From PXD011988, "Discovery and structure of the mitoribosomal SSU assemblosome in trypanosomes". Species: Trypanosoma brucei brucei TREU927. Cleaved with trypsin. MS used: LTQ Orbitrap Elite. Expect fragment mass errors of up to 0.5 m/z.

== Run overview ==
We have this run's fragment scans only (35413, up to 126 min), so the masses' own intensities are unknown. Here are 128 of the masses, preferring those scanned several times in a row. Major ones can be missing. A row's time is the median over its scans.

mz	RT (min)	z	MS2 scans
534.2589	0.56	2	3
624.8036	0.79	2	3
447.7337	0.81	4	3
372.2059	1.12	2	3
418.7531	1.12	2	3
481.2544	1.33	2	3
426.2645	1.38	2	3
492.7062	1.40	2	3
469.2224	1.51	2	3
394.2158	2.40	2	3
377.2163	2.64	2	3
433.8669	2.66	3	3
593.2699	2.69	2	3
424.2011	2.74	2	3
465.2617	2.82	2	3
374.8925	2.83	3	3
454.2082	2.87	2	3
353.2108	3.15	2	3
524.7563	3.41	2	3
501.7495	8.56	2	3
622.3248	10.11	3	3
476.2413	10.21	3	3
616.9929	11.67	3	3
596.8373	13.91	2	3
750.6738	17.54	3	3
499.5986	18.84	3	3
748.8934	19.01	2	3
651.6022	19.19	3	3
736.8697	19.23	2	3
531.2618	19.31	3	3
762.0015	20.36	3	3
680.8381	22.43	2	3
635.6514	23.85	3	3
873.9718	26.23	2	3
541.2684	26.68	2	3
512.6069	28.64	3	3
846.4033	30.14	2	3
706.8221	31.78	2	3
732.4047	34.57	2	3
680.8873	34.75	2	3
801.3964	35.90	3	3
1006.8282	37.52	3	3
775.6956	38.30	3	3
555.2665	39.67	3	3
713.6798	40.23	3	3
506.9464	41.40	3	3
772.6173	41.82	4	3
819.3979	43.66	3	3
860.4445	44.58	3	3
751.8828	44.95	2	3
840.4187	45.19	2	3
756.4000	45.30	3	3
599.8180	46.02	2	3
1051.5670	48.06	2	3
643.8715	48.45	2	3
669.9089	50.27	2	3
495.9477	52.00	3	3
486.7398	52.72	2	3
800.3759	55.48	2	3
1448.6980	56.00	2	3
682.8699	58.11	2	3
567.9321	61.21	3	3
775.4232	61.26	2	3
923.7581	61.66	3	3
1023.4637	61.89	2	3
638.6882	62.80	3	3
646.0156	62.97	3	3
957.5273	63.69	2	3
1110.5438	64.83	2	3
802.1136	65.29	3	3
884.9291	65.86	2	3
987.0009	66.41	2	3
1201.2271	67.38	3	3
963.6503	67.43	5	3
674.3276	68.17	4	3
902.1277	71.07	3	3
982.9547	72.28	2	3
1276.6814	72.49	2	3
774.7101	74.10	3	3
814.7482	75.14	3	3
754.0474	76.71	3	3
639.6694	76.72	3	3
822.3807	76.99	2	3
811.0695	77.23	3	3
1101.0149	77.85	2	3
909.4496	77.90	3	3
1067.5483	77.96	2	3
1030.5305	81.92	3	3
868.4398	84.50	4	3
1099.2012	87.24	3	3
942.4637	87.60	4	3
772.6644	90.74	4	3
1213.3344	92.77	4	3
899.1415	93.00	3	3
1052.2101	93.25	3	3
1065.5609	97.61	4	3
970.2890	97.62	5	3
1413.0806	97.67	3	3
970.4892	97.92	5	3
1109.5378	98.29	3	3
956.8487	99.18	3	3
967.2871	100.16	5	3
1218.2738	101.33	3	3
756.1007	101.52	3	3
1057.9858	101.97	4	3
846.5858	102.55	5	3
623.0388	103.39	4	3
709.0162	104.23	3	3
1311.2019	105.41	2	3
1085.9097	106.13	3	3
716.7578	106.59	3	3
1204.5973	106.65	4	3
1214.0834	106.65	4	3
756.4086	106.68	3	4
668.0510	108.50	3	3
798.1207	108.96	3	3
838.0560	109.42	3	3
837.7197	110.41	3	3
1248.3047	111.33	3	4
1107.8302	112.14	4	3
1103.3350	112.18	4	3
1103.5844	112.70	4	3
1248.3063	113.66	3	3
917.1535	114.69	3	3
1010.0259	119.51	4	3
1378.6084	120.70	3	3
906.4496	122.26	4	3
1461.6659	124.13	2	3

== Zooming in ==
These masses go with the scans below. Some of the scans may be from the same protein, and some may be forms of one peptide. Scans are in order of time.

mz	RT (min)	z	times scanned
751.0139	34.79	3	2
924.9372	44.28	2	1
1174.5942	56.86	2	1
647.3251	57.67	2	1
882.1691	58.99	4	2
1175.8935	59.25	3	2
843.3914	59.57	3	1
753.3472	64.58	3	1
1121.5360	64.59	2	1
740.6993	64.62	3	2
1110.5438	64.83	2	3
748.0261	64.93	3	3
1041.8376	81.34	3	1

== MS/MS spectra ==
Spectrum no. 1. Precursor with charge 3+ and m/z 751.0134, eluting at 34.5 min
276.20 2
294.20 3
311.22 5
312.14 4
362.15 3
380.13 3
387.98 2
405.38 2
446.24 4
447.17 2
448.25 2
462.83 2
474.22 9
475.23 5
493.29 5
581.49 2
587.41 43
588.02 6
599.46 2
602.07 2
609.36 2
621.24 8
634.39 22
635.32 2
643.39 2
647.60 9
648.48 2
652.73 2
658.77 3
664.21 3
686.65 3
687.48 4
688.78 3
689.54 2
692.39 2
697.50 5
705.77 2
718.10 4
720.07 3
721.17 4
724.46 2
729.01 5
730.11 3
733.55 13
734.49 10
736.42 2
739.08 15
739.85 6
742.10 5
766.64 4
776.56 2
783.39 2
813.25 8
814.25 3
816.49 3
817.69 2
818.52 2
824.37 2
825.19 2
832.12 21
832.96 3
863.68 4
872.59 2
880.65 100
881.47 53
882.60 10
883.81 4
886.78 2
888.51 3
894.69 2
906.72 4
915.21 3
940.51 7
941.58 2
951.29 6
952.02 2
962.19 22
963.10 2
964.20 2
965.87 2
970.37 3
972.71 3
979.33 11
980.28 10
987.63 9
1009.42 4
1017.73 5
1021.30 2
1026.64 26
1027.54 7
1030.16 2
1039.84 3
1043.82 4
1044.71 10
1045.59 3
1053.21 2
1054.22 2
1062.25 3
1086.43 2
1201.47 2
Assigned peaks:
276.20 → y2
609.36 → y5
940.51 → y8
733.55 → y13++
783.39 → y14++
832.12 → y15++
880.65 → y16++
587.41 → y16+++
962.19 → y17++
1026.64 → y18++
474.22 → b4-H2O
647.60 → b12-H2O++
979.33 → b18-H2O++
813.25 → b15-H2O++ or b15-NH3++
941.58 → y8 isotope
Matches: {"QAEYPPVGRPTDAMEFGEEK": "99%"}

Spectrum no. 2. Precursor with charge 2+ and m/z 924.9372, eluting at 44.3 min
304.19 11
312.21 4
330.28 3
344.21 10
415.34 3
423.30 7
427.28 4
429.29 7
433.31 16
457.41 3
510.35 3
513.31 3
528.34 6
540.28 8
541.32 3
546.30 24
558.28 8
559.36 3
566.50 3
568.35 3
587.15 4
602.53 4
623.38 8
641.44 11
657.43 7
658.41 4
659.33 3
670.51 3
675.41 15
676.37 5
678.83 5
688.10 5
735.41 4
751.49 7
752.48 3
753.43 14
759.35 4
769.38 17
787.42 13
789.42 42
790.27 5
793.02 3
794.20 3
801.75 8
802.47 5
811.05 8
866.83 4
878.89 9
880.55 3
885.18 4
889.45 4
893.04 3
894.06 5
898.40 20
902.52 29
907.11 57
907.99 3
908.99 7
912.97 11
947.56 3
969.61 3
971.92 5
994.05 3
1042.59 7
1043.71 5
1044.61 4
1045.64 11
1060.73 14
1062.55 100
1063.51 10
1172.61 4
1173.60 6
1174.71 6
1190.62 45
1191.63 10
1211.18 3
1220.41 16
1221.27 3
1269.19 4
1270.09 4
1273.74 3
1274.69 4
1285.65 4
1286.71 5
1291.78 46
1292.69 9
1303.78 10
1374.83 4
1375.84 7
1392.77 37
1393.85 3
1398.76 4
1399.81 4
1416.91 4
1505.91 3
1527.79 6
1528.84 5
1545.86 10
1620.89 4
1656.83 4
Assigned peaks:
304.19 → y2
433.31 → y3
546.30 → y4
675.41 → y5
789.42 → y6
902.52 → y7
1062.55 → y8
1190.62 → y9
1291.78 → y10
1392.77 → y11
1505.91 → y12
753.43 → y12++
1620.89 → y13
811.05 → y13++
344.21 → b3
457.41 → b4
558.28 → b5
787.42 → b7
947.56 → b8
1060.73 → b9
1174.71 → b10
1303.78 → b11
1545.86 → b13
415.34 → y3-H2O
528.34 → y4-H2O
657.43 → y5-H2O
1172.61 → y9-H2O
1173.60 → y9-NH3
1273.74 → y10-H2O
1274.69 → y10-NH3
540.28 → b5-H2O
641.44 → b6-H2O
769.38 → b7-H2O
1042.59 → b9-H2O
1285.65 → b11-H2O
1286.71 → b11-NH3
1398.76 → b12-H2O
1527.79 → b13-H2O
1656.83 → b14-H2O
429.29 → a4
559.36 → b5 isotope
676.37 → y5 isotope
790.27 → y6 isotope
1043.71 → b9-H2O isotope
1063.51 → y8 isotope
1191.63 → y9 isotope
1292.69 → y10 isotope
1393.85 → y11 isotope
Matches: {"VEDLTTQC(cam)LNELEER": "99%"}

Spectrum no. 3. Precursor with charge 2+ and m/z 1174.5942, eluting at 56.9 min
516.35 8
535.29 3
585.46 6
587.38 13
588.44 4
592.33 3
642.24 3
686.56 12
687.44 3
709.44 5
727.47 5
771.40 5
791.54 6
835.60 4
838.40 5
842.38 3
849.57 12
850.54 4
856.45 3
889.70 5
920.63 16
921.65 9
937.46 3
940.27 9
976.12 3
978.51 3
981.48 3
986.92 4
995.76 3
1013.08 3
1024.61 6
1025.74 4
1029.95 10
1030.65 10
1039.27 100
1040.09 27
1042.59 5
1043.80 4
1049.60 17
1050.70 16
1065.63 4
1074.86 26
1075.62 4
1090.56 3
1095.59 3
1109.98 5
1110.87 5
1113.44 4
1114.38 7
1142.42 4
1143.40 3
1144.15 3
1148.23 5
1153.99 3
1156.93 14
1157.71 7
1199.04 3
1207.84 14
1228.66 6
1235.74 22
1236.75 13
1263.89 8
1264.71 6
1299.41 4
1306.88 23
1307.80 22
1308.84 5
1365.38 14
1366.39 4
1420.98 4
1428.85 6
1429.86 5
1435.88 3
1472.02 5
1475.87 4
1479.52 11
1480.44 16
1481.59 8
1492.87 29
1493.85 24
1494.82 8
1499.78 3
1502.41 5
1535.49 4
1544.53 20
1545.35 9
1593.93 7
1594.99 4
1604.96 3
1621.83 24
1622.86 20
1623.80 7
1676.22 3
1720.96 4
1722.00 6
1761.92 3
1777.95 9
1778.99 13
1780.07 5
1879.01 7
Assigned peaks:
516.35 → y4
587.38 → y5
686.56 → y6
849.57 → y7
920.63 → y8
1049.60 → y9
1235.74 → y10
1306.88 → y11
1435.88 → y12
1492.87 → y13
1621.83 → y14
1720.96 → y15
1777.95 → y16
1879.01 → y17
940.27 → y17++
1039.27 → y19++
1074.86 → y20++
727.47 → b8
856.45 → b9
1042.59 → b11
1499.78 → b15
1761.92 → b17
1475.87 → y13-NH3
709.44 → b8-H2O
838.40 → b9-H2O
1024.61 → b11-H2O
1095.59 → b12-H2O
588.44 → y5 isotope
687.44 → y6 isotope
850.54 → y7 isotope
921.65 → y8 isotope
1025.74 → b11-H2O isotope
1236.75 → y10 isotope
1307.80 → y11 isotope
1493.85 → y13 isotope
1622.86 → y14 isotope
Matches: {"EAAPTTGVEGEAWEAYVALQKK": "99%"}

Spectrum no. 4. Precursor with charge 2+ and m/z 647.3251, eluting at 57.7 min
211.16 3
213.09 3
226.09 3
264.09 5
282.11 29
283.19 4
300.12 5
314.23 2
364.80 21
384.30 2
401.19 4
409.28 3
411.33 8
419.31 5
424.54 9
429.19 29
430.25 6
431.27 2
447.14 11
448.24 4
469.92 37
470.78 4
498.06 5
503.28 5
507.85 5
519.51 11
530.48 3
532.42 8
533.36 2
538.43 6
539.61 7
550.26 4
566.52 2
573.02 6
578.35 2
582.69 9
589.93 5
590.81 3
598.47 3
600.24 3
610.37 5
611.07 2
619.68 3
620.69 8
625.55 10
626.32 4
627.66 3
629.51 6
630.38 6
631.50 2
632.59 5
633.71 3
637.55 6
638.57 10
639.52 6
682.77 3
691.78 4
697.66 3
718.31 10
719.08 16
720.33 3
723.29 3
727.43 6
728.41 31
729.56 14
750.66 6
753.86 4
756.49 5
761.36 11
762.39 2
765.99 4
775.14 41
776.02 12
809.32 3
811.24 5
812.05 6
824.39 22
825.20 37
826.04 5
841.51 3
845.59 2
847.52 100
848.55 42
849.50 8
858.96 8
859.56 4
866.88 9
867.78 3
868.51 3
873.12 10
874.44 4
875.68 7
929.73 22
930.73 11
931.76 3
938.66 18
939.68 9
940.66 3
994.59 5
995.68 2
Assigned peaks:
409.28 → y3
847.52 → y7
424.54 → y7++
994.59 → y8
213.09 → b2
300.12 → b3
447.14 → b4
756.49 → b7
282.11 → b3-H2O
429.19 → b4-H2O
638.57 → precursor-H2O++
430.25 → b4-H2O isotope
448.24 → b4 isotope
848.55 → y7 isotope
995.68 → y8 isotope
Matches: {"DPSFPLVESFR": "90%"}

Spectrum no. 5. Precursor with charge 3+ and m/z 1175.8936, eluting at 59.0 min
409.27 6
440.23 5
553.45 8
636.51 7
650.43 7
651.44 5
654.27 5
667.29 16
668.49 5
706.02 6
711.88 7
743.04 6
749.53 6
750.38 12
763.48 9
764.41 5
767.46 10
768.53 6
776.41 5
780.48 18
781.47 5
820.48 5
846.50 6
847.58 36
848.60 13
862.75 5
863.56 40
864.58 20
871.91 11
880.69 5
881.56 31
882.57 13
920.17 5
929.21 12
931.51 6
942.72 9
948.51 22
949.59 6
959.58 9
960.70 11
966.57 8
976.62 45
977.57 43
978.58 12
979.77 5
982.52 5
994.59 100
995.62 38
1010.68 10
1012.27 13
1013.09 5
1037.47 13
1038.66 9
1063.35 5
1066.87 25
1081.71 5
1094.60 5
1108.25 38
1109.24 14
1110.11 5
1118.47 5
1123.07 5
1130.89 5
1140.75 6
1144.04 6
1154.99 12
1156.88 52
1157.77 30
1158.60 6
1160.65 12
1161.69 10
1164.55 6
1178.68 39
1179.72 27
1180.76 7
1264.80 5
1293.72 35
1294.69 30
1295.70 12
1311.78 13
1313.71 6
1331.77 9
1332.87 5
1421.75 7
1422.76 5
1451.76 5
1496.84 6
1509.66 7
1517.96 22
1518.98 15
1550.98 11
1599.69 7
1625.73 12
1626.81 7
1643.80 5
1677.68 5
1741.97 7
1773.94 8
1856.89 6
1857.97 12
Against scan 1, this peptide measures about 1274.64 Da heavier. Shifted by that mass, divided by the ion's charge: that scan's y2 to 1550.98 (y13 here), y16++ to 1517.96 (y27++ here), y16+++ to 1012.27 (y27+++ here).
Assigned peaks:
409.27 → y3
750.38 → y6
847.58 → y7
994.59 → y8
1081.71 → y9
1178.68 → y10
1293.72 → y11
1421.75 → y12
1550.98 → y13
942.72 → y16++
1108.25 → y19++
1264.80 → y22++
1517.96 → y27++
1012.27 → y27+++
1066.87 → y28+++
1311.78 → b12
976.62 → y8-H2O
1160.65 → y10-H2O
767.46 → b7-H2O
1625.73 → b15-NH3
768.53 → b7-H2O isotope
848.60 → y7 isotope
995.62 → y8 isotope
1161.69 → y10-H2O isotope
1179.72 → y10 isotope
1422.76 → y12 isotope
1626.81 → b15-NH3 isotope
Matches: {"QAEYPPVGRPTDAMEFGEEKDPSFPLVESFR": "90%"}

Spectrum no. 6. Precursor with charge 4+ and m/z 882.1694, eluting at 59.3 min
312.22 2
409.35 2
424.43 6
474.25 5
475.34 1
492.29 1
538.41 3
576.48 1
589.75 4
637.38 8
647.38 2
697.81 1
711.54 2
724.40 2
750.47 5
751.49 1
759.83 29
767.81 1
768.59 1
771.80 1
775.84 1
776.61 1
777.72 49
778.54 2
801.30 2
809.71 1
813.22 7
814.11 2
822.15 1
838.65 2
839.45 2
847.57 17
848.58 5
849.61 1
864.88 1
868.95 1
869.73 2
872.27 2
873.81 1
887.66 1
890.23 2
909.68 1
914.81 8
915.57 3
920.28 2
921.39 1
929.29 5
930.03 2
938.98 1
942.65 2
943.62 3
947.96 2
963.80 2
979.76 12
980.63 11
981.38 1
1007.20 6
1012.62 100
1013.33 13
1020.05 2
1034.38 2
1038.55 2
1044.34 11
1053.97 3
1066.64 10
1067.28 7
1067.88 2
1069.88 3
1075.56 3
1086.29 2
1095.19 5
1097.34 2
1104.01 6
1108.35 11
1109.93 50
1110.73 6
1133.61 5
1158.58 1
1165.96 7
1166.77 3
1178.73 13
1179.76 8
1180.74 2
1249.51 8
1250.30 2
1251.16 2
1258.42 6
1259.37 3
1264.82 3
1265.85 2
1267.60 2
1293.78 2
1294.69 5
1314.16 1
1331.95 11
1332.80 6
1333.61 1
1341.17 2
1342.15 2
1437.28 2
Same neutral mass as scan 5, in a different charge state and at about the same time. Shared peaks include scan 5's y3, y6, y7, y10, y16++, y22++, y27+++ and y28+++.
Assigned peaks:
409.35 → y3
538.41 → y4
637.38 → y5
750.47 → y6
847.57 → y7
424.43 → y7++
1178.73 → y10
942.65 → y16++
1007.20 → y17++
777.72 → y20+++
1264.82 → y22++
1012.62 → y27+++
1066.64 → y28+++
1109.93 → y29+++
312.22 → b3-NH3
474.25 → b4-H2O
1294.69 → b12-NH3
979.76 → b18-H2O++
914.81 → y24+++ or b17-H2O++
1108.35 → y19++ or b20-H2O++
475.34 → b4-H2O isotope
751.49 → y6 isotope
848.58 → y7 isotope
1179.76 → y10 isotope
Matches: {"QAEYPPVGRPTDAMEFGEEKDPSFPLVESFR": "99%"}

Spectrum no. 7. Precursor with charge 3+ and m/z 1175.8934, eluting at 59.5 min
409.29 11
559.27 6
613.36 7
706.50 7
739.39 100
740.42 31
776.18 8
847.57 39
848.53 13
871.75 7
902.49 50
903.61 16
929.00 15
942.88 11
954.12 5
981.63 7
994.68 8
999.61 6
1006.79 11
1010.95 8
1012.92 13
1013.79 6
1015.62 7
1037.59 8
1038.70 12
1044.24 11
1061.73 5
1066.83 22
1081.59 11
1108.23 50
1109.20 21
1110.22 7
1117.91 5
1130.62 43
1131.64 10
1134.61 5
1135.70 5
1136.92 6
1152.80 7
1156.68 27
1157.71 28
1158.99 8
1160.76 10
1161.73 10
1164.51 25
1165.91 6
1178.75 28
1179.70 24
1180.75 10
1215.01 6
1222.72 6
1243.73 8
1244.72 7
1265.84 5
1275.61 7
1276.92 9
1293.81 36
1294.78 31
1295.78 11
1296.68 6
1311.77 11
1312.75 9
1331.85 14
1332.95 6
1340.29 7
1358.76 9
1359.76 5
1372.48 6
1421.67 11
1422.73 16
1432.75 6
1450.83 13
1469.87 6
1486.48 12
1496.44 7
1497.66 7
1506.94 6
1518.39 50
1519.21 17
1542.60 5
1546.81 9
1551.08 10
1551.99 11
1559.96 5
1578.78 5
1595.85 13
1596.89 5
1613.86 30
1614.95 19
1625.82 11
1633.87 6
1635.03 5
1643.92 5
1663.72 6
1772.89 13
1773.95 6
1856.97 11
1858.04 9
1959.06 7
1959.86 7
Same precursor as scan 5. Shared peaks include scan 5's y8, y9, y10, y11, y12, y16++, y19++ and y28+++.
Assigned peaks:
409.29 → y3
847.57 → y7
994.68 → y8
1081.59 → y9
1178.75 → y10
1293.81 → y11
1421.67 → y12
776.18 → y13++
942.88 → y16++
1108.23 → y19++
739.39 → y19+++
1066.83 → y28+++
1311.77 → b12
1340.29 → b24++
1160.76 → y10-H2O
1161.73 → y10-NH3
1156.68 → y20-H2O++
981.63 → b9-NH3
1044.24 → b19-H2O++
1551.08 → y13 or b28-NH3++
848.53 → y7 isotope
1294.78 → y11 isotope
1312.75 → b12 isotope
Matches: {"QAEYPPVGRPTDAMEFGEEKDPSFPLVESFR": "90%"}

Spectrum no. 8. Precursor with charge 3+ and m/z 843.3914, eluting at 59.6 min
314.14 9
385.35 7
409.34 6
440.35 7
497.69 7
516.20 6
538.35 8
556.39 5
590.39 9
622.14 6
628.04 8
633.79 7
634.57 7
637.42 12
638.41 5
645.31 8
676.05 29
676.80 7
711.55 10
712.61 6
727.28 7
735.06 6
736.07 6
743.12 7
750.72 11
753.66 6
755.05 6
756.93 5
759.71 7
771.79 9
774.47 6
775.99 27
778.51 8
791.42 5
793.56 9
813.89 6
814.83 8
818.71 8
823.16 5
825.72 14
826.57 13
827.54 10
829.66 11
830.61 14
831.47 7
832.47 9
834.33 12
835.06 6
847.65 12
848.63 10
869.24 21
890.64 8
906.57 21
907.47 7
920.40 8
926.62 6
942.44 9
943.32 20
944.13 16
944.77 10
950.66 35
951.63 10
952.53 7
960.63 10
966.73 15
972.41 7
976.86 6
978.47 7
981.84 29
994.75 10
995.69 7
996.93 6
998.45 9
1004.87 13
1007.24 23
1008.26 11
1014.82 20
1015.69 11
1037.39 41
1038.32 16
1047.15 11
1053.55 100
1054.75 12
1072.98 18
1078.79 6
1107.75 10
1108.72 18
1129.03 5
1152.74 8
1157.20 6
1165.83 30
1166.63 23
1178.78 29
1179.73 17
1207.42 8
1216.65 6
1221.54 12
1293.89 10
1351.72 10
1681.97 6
Compared with scan 6, the neutral mass is about 997.50 Da lighter. The peaks in common include scan 6's y3, y4, y5, y7, y10, y16++ and y17++.
Assigned peaks:
409.34 → y3
538.35 → y4
637.42 → y5
847.65 → y7
994.75 → y8
1178.78 → y10
711.55 → y12++
775.99 → y13++
869.24 → y15++
942.44 → y16++
1007.24 → y17++
1072.98 → y18++
1165.83 → y20++
314.14 → b3
385.35 → b4
516.20 → b5
645.31 → b6
978.47 → b9
676.05 → b12++
638.41 → y5 isotope
995.69 → y8 isotope
1179.73 → y10 isotope
Matches: {"PTDAMEFGEEKDPSFPLVESFR": "99%"}

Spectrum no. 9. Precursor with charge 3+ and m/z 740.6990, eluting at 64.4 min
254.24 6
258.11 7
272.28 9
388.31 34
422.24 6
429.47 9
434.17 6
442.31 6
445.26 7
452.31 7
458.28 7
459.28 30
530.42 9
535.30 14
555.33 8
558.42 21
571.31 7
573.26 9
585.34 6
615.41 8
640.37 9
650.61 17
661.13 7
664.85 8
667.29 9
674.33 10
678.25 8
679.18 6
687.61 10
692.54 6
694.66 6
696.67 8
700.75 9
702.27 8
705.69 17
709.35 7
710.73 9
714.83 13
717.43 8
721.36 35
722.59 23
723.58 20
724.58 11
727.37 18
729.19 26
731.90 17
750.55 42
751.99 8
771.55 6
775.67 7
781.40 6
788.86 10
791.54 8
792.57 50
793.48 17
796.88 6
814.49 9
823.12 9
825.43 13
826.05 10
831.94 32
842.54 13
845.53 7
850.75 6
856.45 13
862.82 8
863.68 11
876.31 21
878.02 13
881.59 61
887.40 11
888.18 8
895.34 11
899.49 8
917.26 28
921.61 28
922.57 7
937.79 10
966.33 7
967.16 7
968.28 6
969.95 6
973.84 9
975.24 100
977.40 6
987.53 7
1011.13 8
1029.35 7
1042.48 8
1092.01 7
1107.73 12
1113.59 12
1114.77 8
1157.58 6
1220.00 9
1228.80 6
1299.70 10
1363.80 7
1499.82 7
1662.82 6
Compared with scan 3, the neutral mass is about 128.10 Da lighter. The peaks in common include scan 3's b8, b9, b11 and b15. Moved by the same mass: that scan's y4 to 388.31 (y3 here), y5 to 459.28 (y4 here), y6 to 558.42 (y5 here), y7 to 721.36 (y6 here), y8 to 792.57 (y7 here).
Assigned peaks:
388.31 → y3
459.28 → y4
558.42 → y5
721.36 → y6
792.57 → y7
921.61 → y8
1107.73 → y9
796.88 → y14++
825.43 → y15++
876.31 → y16++
975.24 → y18++
272.28 → b3
571.31 → b6
727.37 → b8
856.45 → b9
1042.48 → b11
1113.59 → b12
1299.70 → b13
650.61 → b13++
714.83 → b14++
1499.82 → b15
750.55 → b15++
1662.82 → b16
831.94 → b16++
881.59 → b17++
917.26 → b18++
973.84 → b19++
258.11 → y2-NH3
254.24 → b3-H2O
709.35 → b8-H2O
823.12 → b16-H2O++
793.48 → y7 isotope
922.57 → y8 isotope
1114.77 → b12 isotope
Matches: {"EAAPTTGVEGEAWEAYVALQK": "99%"}

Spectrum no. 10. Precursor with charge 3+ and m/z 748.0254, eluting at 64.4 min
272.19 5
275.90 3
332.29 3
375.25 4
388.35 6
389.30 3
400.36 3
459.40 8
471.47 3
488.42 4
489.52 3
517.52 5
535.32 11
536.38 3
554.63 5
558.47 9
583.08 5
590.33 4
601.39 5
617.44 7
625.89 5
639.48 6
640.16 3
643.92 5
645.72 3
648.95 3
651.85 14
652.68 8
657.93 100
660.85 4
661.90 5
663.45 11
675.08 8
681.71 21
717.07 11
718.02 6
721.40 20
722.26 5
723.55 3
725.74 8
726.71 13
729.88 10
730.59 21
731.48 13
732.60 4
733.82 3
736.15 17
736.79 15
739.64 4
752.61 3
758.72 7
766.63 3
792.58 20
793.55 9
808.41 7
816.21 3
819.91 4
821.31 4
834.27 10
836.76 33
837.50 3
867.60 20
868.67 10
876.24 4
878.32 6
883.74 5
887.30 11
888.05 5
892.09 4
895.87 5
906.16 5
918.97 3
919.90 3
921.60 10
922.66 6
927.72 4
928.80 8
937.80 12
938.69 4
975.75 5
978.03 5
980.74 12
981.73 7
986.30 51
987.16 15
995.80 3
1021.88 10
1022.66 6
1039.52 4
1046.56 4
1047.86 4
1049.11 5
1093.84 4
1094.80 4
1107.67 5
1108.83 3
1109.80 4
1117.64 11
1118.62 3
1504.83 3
Against scan 9, the neutral mass is about 21.98 Da heavier. Recurring here: scan 9's b3, y3, y4, y5, y6, y7, y8 and y9. Moved by the same mass, divided by the ion's charge: that scan's b14++ to 725.74, y15++ to 836.76, y16++ to 887.30, y18++ to 986.30.
Assigned peaks:
388.35 → y3
459.40 → y4
558.47 → y5
721.40 → y6
792.58 → y7
921.60 → y8
1107.67 → y9
836.76 → y15++
887.30 → y16++
937.80 → y17++
986.30 → y18++
1021.88 → y19++
272.19 → b3
725.74 → b14++
928.80 → y17-H2O++
1117.64 → b12-H2O
717.07 → b14-H2O++
722.26 → y6 isotope
793.55 → y7 isotope
922.66 → y8 isotope
1108.83 → y9 isotope
1118.62 → b12-H2O isotope
Matches: {"EAAPTTGVEGEAWEAYVALQK and a sodium ion in place of a proton (+21.982 Da), position not fixed by the fragments": "90%"}

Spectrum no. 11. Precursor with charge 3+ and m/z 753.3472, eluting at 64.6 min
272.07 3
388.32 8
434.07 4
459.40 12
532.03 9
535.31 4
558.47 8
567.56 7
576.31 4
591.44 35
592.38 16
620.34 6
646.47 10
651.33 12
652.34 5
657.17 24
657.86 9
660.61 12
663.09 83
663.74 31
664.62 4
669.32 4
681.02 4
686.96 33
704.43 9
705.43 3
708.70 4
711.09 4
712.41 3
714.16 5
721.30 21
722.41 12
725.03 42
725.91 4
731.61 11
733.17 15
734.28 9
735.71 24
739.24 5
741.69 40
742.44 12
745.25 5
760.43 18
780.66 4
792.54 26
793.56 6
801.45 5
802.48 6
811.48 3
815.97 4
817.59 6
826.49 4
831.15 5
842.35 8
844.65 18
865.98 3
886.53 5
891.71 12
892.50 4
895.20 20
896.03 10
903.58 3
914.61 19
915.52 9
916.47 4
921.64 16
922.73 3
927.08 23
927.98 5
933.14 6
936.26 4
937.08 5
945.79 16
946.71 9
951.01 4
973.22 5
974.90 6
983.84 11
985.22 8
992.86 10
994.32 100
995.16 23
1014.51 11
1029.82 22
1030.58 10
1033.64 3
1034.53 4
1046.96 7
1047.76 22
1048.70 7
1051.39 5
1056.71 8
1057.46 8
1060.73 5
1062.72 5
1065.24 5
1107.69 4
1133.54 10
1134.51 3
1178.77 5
Relative to scan 9, this peptide measures about 37.94 Da heavier. Recurring here: that scan's b3, y3, y4, y5, y6, y7, y8 and y9. Shifted by that mass, divided by the ion's charge: scan 9's b19++ to 992.86, y14++ to 815.97, y15++ to 844.65, y16++ to 895.20, y18++ to 994.32.
Assigned peaks:
388.32 → y3
459.40 → y4
558.47 → y5
721.30 → y6
792.54 → y7
921.64 → y8
1107.69 → y9
1178.77 → y10
815.97 → y14++
844.65 → y15++
895.20 → y16++
945.79 → y17++
994.32 → y18++
1029.82 → y19++
1065.24 → y20++
272.07 → b3
992.86 → b19++
704.43 → y6-NH3
903.58 → y8-H2O
532.03 → b11-H2O++
1133.54 → b12-H2O
660.61 → b13-H2O++
725.03 → b14-H2O++
760.43 → b15-H2O++
891.71 → b17-H2O++
927.08 → b18-H2O++
1047.76 → b20-H2O++
705.43 → y6-NH3 isotope
722.41 → y6 isotope
793.56 → y7 isotope
922.73 → y8 isotope
1134.51 → b12-H2O isotope
Matches: {"EAAPTTGVEGEAWEAYVALQK + a calcium ion in place of two protons (+37.947 Da) (site open)": "90%"}

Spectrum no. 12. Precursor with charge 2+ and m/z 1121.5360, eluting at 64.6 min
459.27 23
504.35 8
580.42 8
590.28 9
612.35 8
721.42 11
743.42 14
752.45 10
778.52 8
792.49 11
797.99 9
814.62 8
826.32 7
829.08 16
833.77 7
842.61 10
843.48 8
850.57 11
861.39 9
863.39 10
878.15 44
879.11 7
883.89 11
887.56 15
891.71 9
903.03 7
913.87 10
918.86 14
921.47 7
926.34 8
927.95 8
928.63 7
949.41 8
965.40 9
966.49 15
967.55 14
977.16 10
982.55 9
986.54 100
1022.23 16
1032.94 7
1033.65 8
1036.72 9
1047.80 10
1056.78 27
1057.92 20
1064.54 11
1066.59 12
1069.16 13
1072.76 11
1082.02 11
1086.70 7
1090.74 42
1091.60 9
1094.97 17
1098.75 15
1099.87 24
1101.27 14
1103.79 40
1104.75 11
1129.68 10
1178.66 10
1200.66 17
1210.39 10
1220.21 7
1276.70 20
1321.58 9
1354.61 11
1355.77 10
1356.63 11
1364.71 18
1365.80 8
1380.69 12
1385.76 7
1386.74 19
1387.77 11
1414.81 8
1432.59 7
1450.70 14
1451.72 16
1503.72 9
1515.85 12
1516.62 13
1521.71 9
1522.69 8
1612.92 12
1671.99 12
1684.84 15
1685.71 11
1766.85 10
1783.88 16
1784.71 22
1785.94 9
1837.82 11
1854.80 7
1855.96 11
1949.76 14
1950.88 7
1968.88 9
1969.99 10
The same neutral mass as scan 10, in a different charge state and at about the same time. A modification may sit on another residue here, which would move the fragments between the two sites. Recurring here: that scan's y4, y6, y7 and y8.
Assigned peaks:
459.27 → y4
721.42 → y6
792.49 → y7
921.47 → y8
1178.66 → y10
1364.71 → y12
1515.85 → y13
1671.99 → y15
1064.54 → b11
1321.58 → b13
1450.70 → b14
1521.71 → b15
1684.84 → b16
1783.88 → b17
1854.80 → b18
1090.74 → y9-NH3
1855.96 → y17-H2O
928.63 → y17-H2O++
1432.59 → b14-H2O
1503.72 → b15-H2O
850.57 → a9
878.15 → b9 or y16-H2O++
1091.60 → y9-NH3 isotope
1365.80 → y12 isotope
1451.72 → b14 isotope
1522.69 → b15 isotope
1685.71 → b16 isotope
1784.71 → b17 isotope
Matches: {"EAAPTTGVEGEAWEAYVALQK and a sodium ion in place of a proton (+21.982 Da), position not fixed by the fragments": "90%"}

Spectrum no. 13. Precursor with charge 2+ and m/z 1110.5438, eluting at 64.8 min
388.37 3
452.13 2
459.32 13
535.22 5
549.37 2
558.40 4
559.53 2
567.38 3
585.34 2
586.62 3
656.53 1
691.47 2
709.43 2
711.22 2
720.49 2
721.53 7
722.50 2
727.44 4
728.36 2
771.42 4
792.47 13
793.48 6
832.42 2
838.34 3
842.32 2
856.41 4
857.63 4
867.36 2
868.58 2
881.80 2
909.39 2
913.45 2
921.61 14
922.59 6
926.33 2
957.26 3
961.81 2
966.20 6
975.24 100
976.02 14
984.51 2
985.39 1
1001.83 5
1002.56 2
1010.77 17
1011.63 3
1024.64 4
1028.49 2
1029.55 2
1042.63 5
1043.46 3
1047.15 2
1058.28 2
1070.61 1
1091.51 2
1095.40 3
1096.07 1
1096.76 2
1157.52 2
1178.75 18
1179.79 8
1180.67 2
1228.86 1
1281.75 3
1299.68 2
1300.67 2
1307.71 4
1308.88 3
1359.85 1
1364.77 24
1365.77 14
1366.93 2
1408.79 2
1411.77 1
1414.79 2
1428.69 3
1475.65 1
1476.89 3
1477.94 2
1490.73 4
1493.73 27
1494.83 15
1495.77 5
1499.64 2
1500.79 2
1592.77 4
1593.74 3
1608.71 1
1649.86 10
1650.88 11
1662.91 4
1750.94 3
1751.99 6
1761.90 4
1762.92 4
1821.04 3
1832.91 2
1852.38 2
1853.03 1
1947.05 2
Same neutral mass as scan 9, at another charge and at about the same time. Shared peaks include that scan's b16, y3, y4, y5, y6, y7, y8 and y18++.
Assigned peaks:
388.37 → y3
459.32 → y4
558.40 → y5
721.53 → y6
792.47 → y7
921.61 → y8
1178.75 → y10
1307.71 → y11
1364.77 → y12
1493.73 → y13
1649.86 → y15
1750.94 → y16
975.24 → y18++
1010.77 → y19++
727.44 → b8
856.41 → b9
1042.63 → b11
1299.68 → b13
1428.69 → b14
1499.64 → b15
1662.91 → b16
1761.90 → b17
1832.91 → b18
709.43 → b8-H2O
1024.64 → b11-H2O
1281.75 → b13-H2O
559.53 → y5 isotope
722.50 → y6 isotope
728.36 → b8 isotope
793.48 → y7 isotope
922.59 → y8 isotope
1043.46 → b11 isotope
1179.79 → y10 isotope
1300.67 → b13 isotope
1308.88 → y11 isotope
1365.77 → y12 isotope
1494.83 → y13 isotope
1500.79 → b15 isotope
1650.88 → y15 isotope
1762.92 → b17 isotope
Matches: {"EAAPTTGVEGEAWEAYVALQK": "99%"}

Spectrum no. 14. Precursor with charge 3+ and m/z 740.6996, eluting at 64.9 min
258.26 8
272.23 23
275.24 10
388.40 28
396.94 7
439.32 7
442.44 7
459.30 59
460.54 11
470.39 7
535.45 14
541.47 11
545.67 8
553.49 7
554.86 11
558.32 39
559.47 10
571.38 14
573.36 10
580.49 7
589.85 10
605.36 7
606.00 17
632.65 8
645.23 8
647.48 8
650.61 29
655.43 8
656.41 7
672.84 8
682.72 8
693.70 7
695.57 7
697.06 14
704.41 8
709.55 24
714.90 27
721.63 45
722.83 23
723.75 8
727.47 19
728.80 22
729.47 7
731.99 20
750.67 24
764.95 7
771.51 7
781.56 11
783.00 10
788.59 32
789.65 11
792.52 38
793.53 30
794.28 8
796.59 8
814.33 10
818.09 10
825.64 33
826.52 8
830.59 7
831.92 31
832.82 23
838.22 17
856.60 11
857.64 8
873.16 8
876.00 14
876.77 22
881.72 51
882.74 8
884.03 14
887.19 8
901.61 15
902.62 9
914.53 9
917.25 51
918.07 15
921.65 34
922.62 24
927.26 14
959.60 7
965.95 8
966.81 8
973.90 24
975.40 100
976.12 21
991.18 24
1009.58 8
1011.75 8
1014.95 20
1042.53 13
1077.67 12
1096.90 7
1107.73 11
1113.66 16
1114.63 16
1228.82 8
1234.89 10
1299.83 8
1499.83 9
The same precursor as scan 9. Recurring here: that scan's y5, y6, y7, y8, y9, y15++, y16++ and y18++.
Assigned peaks:
275.24 → y2
388.40 → y3
459.30 → y4
558.32 → y5
721.63 → y6
792.52 → y7
396.94 → y7++
921.65 → y8
1107.73 → y9
589.85 → y10++
825.64 → y15++
876.00 → y16++
975.40 → y18++
272.23 → b3
470.39 → b5
571.38 → b6
727.47 → b8
856.60 → b9
1042.53 → b11
1113.66 → b12
1299.83 → b13
650.61 → b13++
714.90 → b14++
1499.83 → b15
750.67 → b15++
831.92 → b16++
881.72 → b17++
917.25 → b18++
973.90 → b19++
258.26 → y2-NH3
541.47 → y5-NH3
704.41 → y6-NH3
553.49 → b6-H2O
559.47 → y5 isotope
722.83 → y6 isotope
922.62 → y8 isotope
Matches: {"EAAPTTGVEGEAWEAYVALQK": "99%"}

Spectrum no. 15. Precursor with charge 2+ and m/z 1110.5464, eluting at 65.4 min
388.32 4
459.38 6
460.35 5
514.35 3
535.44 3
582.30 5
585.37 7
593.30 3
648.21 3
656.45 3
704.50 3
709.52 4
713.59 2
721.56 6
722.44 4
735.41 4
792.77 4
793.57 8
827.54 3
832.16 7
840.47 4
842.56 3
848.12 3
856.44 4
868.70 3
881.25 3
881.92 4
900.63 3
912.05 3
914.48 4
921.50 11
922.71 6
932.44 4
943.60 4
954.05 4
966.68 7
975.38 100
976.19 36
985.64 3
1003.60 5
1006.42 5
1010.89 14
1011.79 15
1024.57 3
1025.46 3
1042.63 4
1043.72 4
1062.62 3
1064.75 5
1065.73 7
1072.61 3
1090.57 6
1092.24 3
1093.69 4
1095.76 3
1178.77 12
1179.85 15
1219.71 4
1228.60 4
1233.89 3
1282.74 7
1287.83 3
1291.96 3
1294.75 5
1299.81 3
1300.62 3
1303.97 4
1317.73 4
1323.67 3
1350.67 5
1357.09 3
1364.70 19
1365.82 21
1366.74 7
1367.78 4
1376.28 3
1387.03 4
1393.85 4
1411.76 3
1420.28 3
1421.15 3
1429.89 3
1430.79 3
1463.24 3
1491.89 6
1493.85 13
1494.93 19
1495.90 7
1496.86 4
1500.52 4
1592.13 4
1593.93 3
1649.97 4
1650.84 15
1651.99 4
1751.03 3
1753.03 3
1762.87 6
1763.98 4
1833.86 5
Same neutral mass as scan 14, at another charge. Shared peaks include that scan's b9, b11, b13, y3, y4, y6, y8 and y18++.
Assigned peaks:
388.32 → y3
459.38 → y4
721.56 → y6
921.50 → y8
1178.77 → y10
1364.70 → y12
1493.85 → y13
1649.97 → y15
1751.03 → y16
975.38 → y18++
1010.89 → y19++
856.44 → b9
1042.63 → b11
1299.81 → b13
704.50 → y6-NH3
709.52 → b8-H2O
1024.57 → b11-H2O
722.44 → y6 isotope
Matches: {"EAAPTTGVEGEAWEAYVALQK": "99%"}

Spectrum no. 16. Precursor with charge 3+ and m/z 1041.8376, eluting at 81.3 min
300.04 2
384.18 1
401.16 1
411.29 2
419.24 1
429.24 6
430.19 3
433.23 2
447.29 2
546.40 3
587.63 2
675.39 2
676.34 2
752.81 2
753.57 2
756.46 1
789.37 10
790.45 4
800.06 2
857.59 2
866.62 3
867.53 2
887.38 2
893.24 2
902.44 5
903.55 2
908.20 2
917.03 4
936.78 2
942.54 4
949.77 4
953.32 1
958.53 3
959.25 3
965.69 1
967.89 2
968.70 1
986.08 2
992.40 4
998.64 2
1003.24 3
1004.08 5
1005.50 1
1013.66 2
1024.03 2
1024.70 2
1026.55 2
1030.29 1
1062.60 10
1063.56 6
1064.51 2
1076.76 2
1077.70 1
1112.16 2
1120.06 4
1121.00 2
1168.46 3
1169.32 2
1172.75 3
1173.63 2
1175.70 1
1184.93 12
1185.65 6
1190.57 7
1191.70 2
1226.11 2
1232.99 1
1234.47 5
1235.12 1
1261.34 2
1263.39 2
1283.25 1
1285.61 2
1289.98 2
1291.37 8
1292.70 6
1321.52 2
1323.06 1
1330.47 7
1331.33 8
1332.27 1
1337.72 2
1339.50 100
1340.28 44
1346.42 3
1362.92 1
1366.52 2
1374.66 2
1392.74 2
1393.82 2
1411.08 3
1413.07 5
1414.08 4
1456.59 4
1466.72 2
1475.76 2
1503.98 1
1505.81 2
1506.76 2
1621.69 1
Relative to scan 2, the neutral mass is about 1274.63 Da heavier. Recurring here: that scan's y4, y6, y7, y8 and y9.
Assigned peaks:
546.40 → y4
789.37 → y6
902.44 → y7
1062.60 → y8
1190.57 → y9
1076.76 → y17++
1120.06 → y18++
1184.93 → y19++
1339.50 → y22++
447.29 → b4
917.03 → b16++
429.24 → b4-H2O
958.53 → b17-H2O++
790.45 → y6 isotope
903.55 → y7 isotope
1063.56 → y8 isotope
1191.70 → y9 isotope
Matches: {"DPSFPLVESFRVEDLTTQC(cam)LNELEER": "99%"}

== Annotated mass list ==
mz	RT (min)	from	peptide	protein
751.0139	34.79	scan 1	QAEYPPVGRPTDAMEFGEEK	Uncharacterized protein (Q389D7)
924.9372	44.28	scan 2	VEDLTTQC(cam)LNELEER	Uncharacterized protein (Q389D7)
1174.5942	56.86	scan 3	EAAPTTGVEGEAWEAYVALQKK	Uncharacterized protein (Q389D7)
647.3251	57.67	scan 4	DPSFPLVESFR	Uncharacterized protein (Q389D7)
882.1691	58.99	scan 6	QAEYPPVGRPTDAMEFGEEKDPSFPLVESFR	Uncharacterized protein (Q389D7)
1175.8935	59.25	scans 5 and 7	QAEYPPVGRPTDAMEFGEEKDPSFPLVESFR	Uncharacterized protein (Q389D7)
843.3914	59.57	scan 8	PTDAMEFGEEKDPSFPLVESFR	Uncharacterized protein (Q389D7)
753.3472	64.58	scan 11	EAAPTTGVEGEAWEAYVALQK + a calcium ion in place of two protons (+37.947 Da) (site open)	Uncharacterized protein (Q389D7)
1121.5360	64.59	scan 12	EAAPTTGVEGEAWEAYVALQK + a sodium ion in place of a proton (+21.982 Da) (site open)	Uncharacterized protein (Q389D7)
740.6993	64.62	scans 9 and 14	EAAPTTGVEGEAWEAYVALQK	Uncharacterized protein (Q389D7)
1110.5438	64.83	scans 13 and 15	EAAPTTGVEGEAWEAYVALQK	Uncharacterized protein (Q389D7)
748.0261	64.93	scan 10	EAAPTTGVEGEAWEAYVALQK plus a sodium ion in place of a proton (+21.982 Da), site not determined	Uncharacterized protein (Q389D7)
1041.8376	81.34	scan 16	DPSFPLVESFRVEDLTTQC(cam)LNELEER	Uncharacterized protein (Q389D7)

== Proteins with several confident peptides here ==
- Scans 1, 2, 3, 4, 5, 6, 7, 8, 9, 10, 11, 12, 13, 14, 15 and 16: 8 peptides of Uncharacterized protein (Tb10.389.1710, Q389D7). These scans cover residues 151-196 and 202-223 of its 289 residues.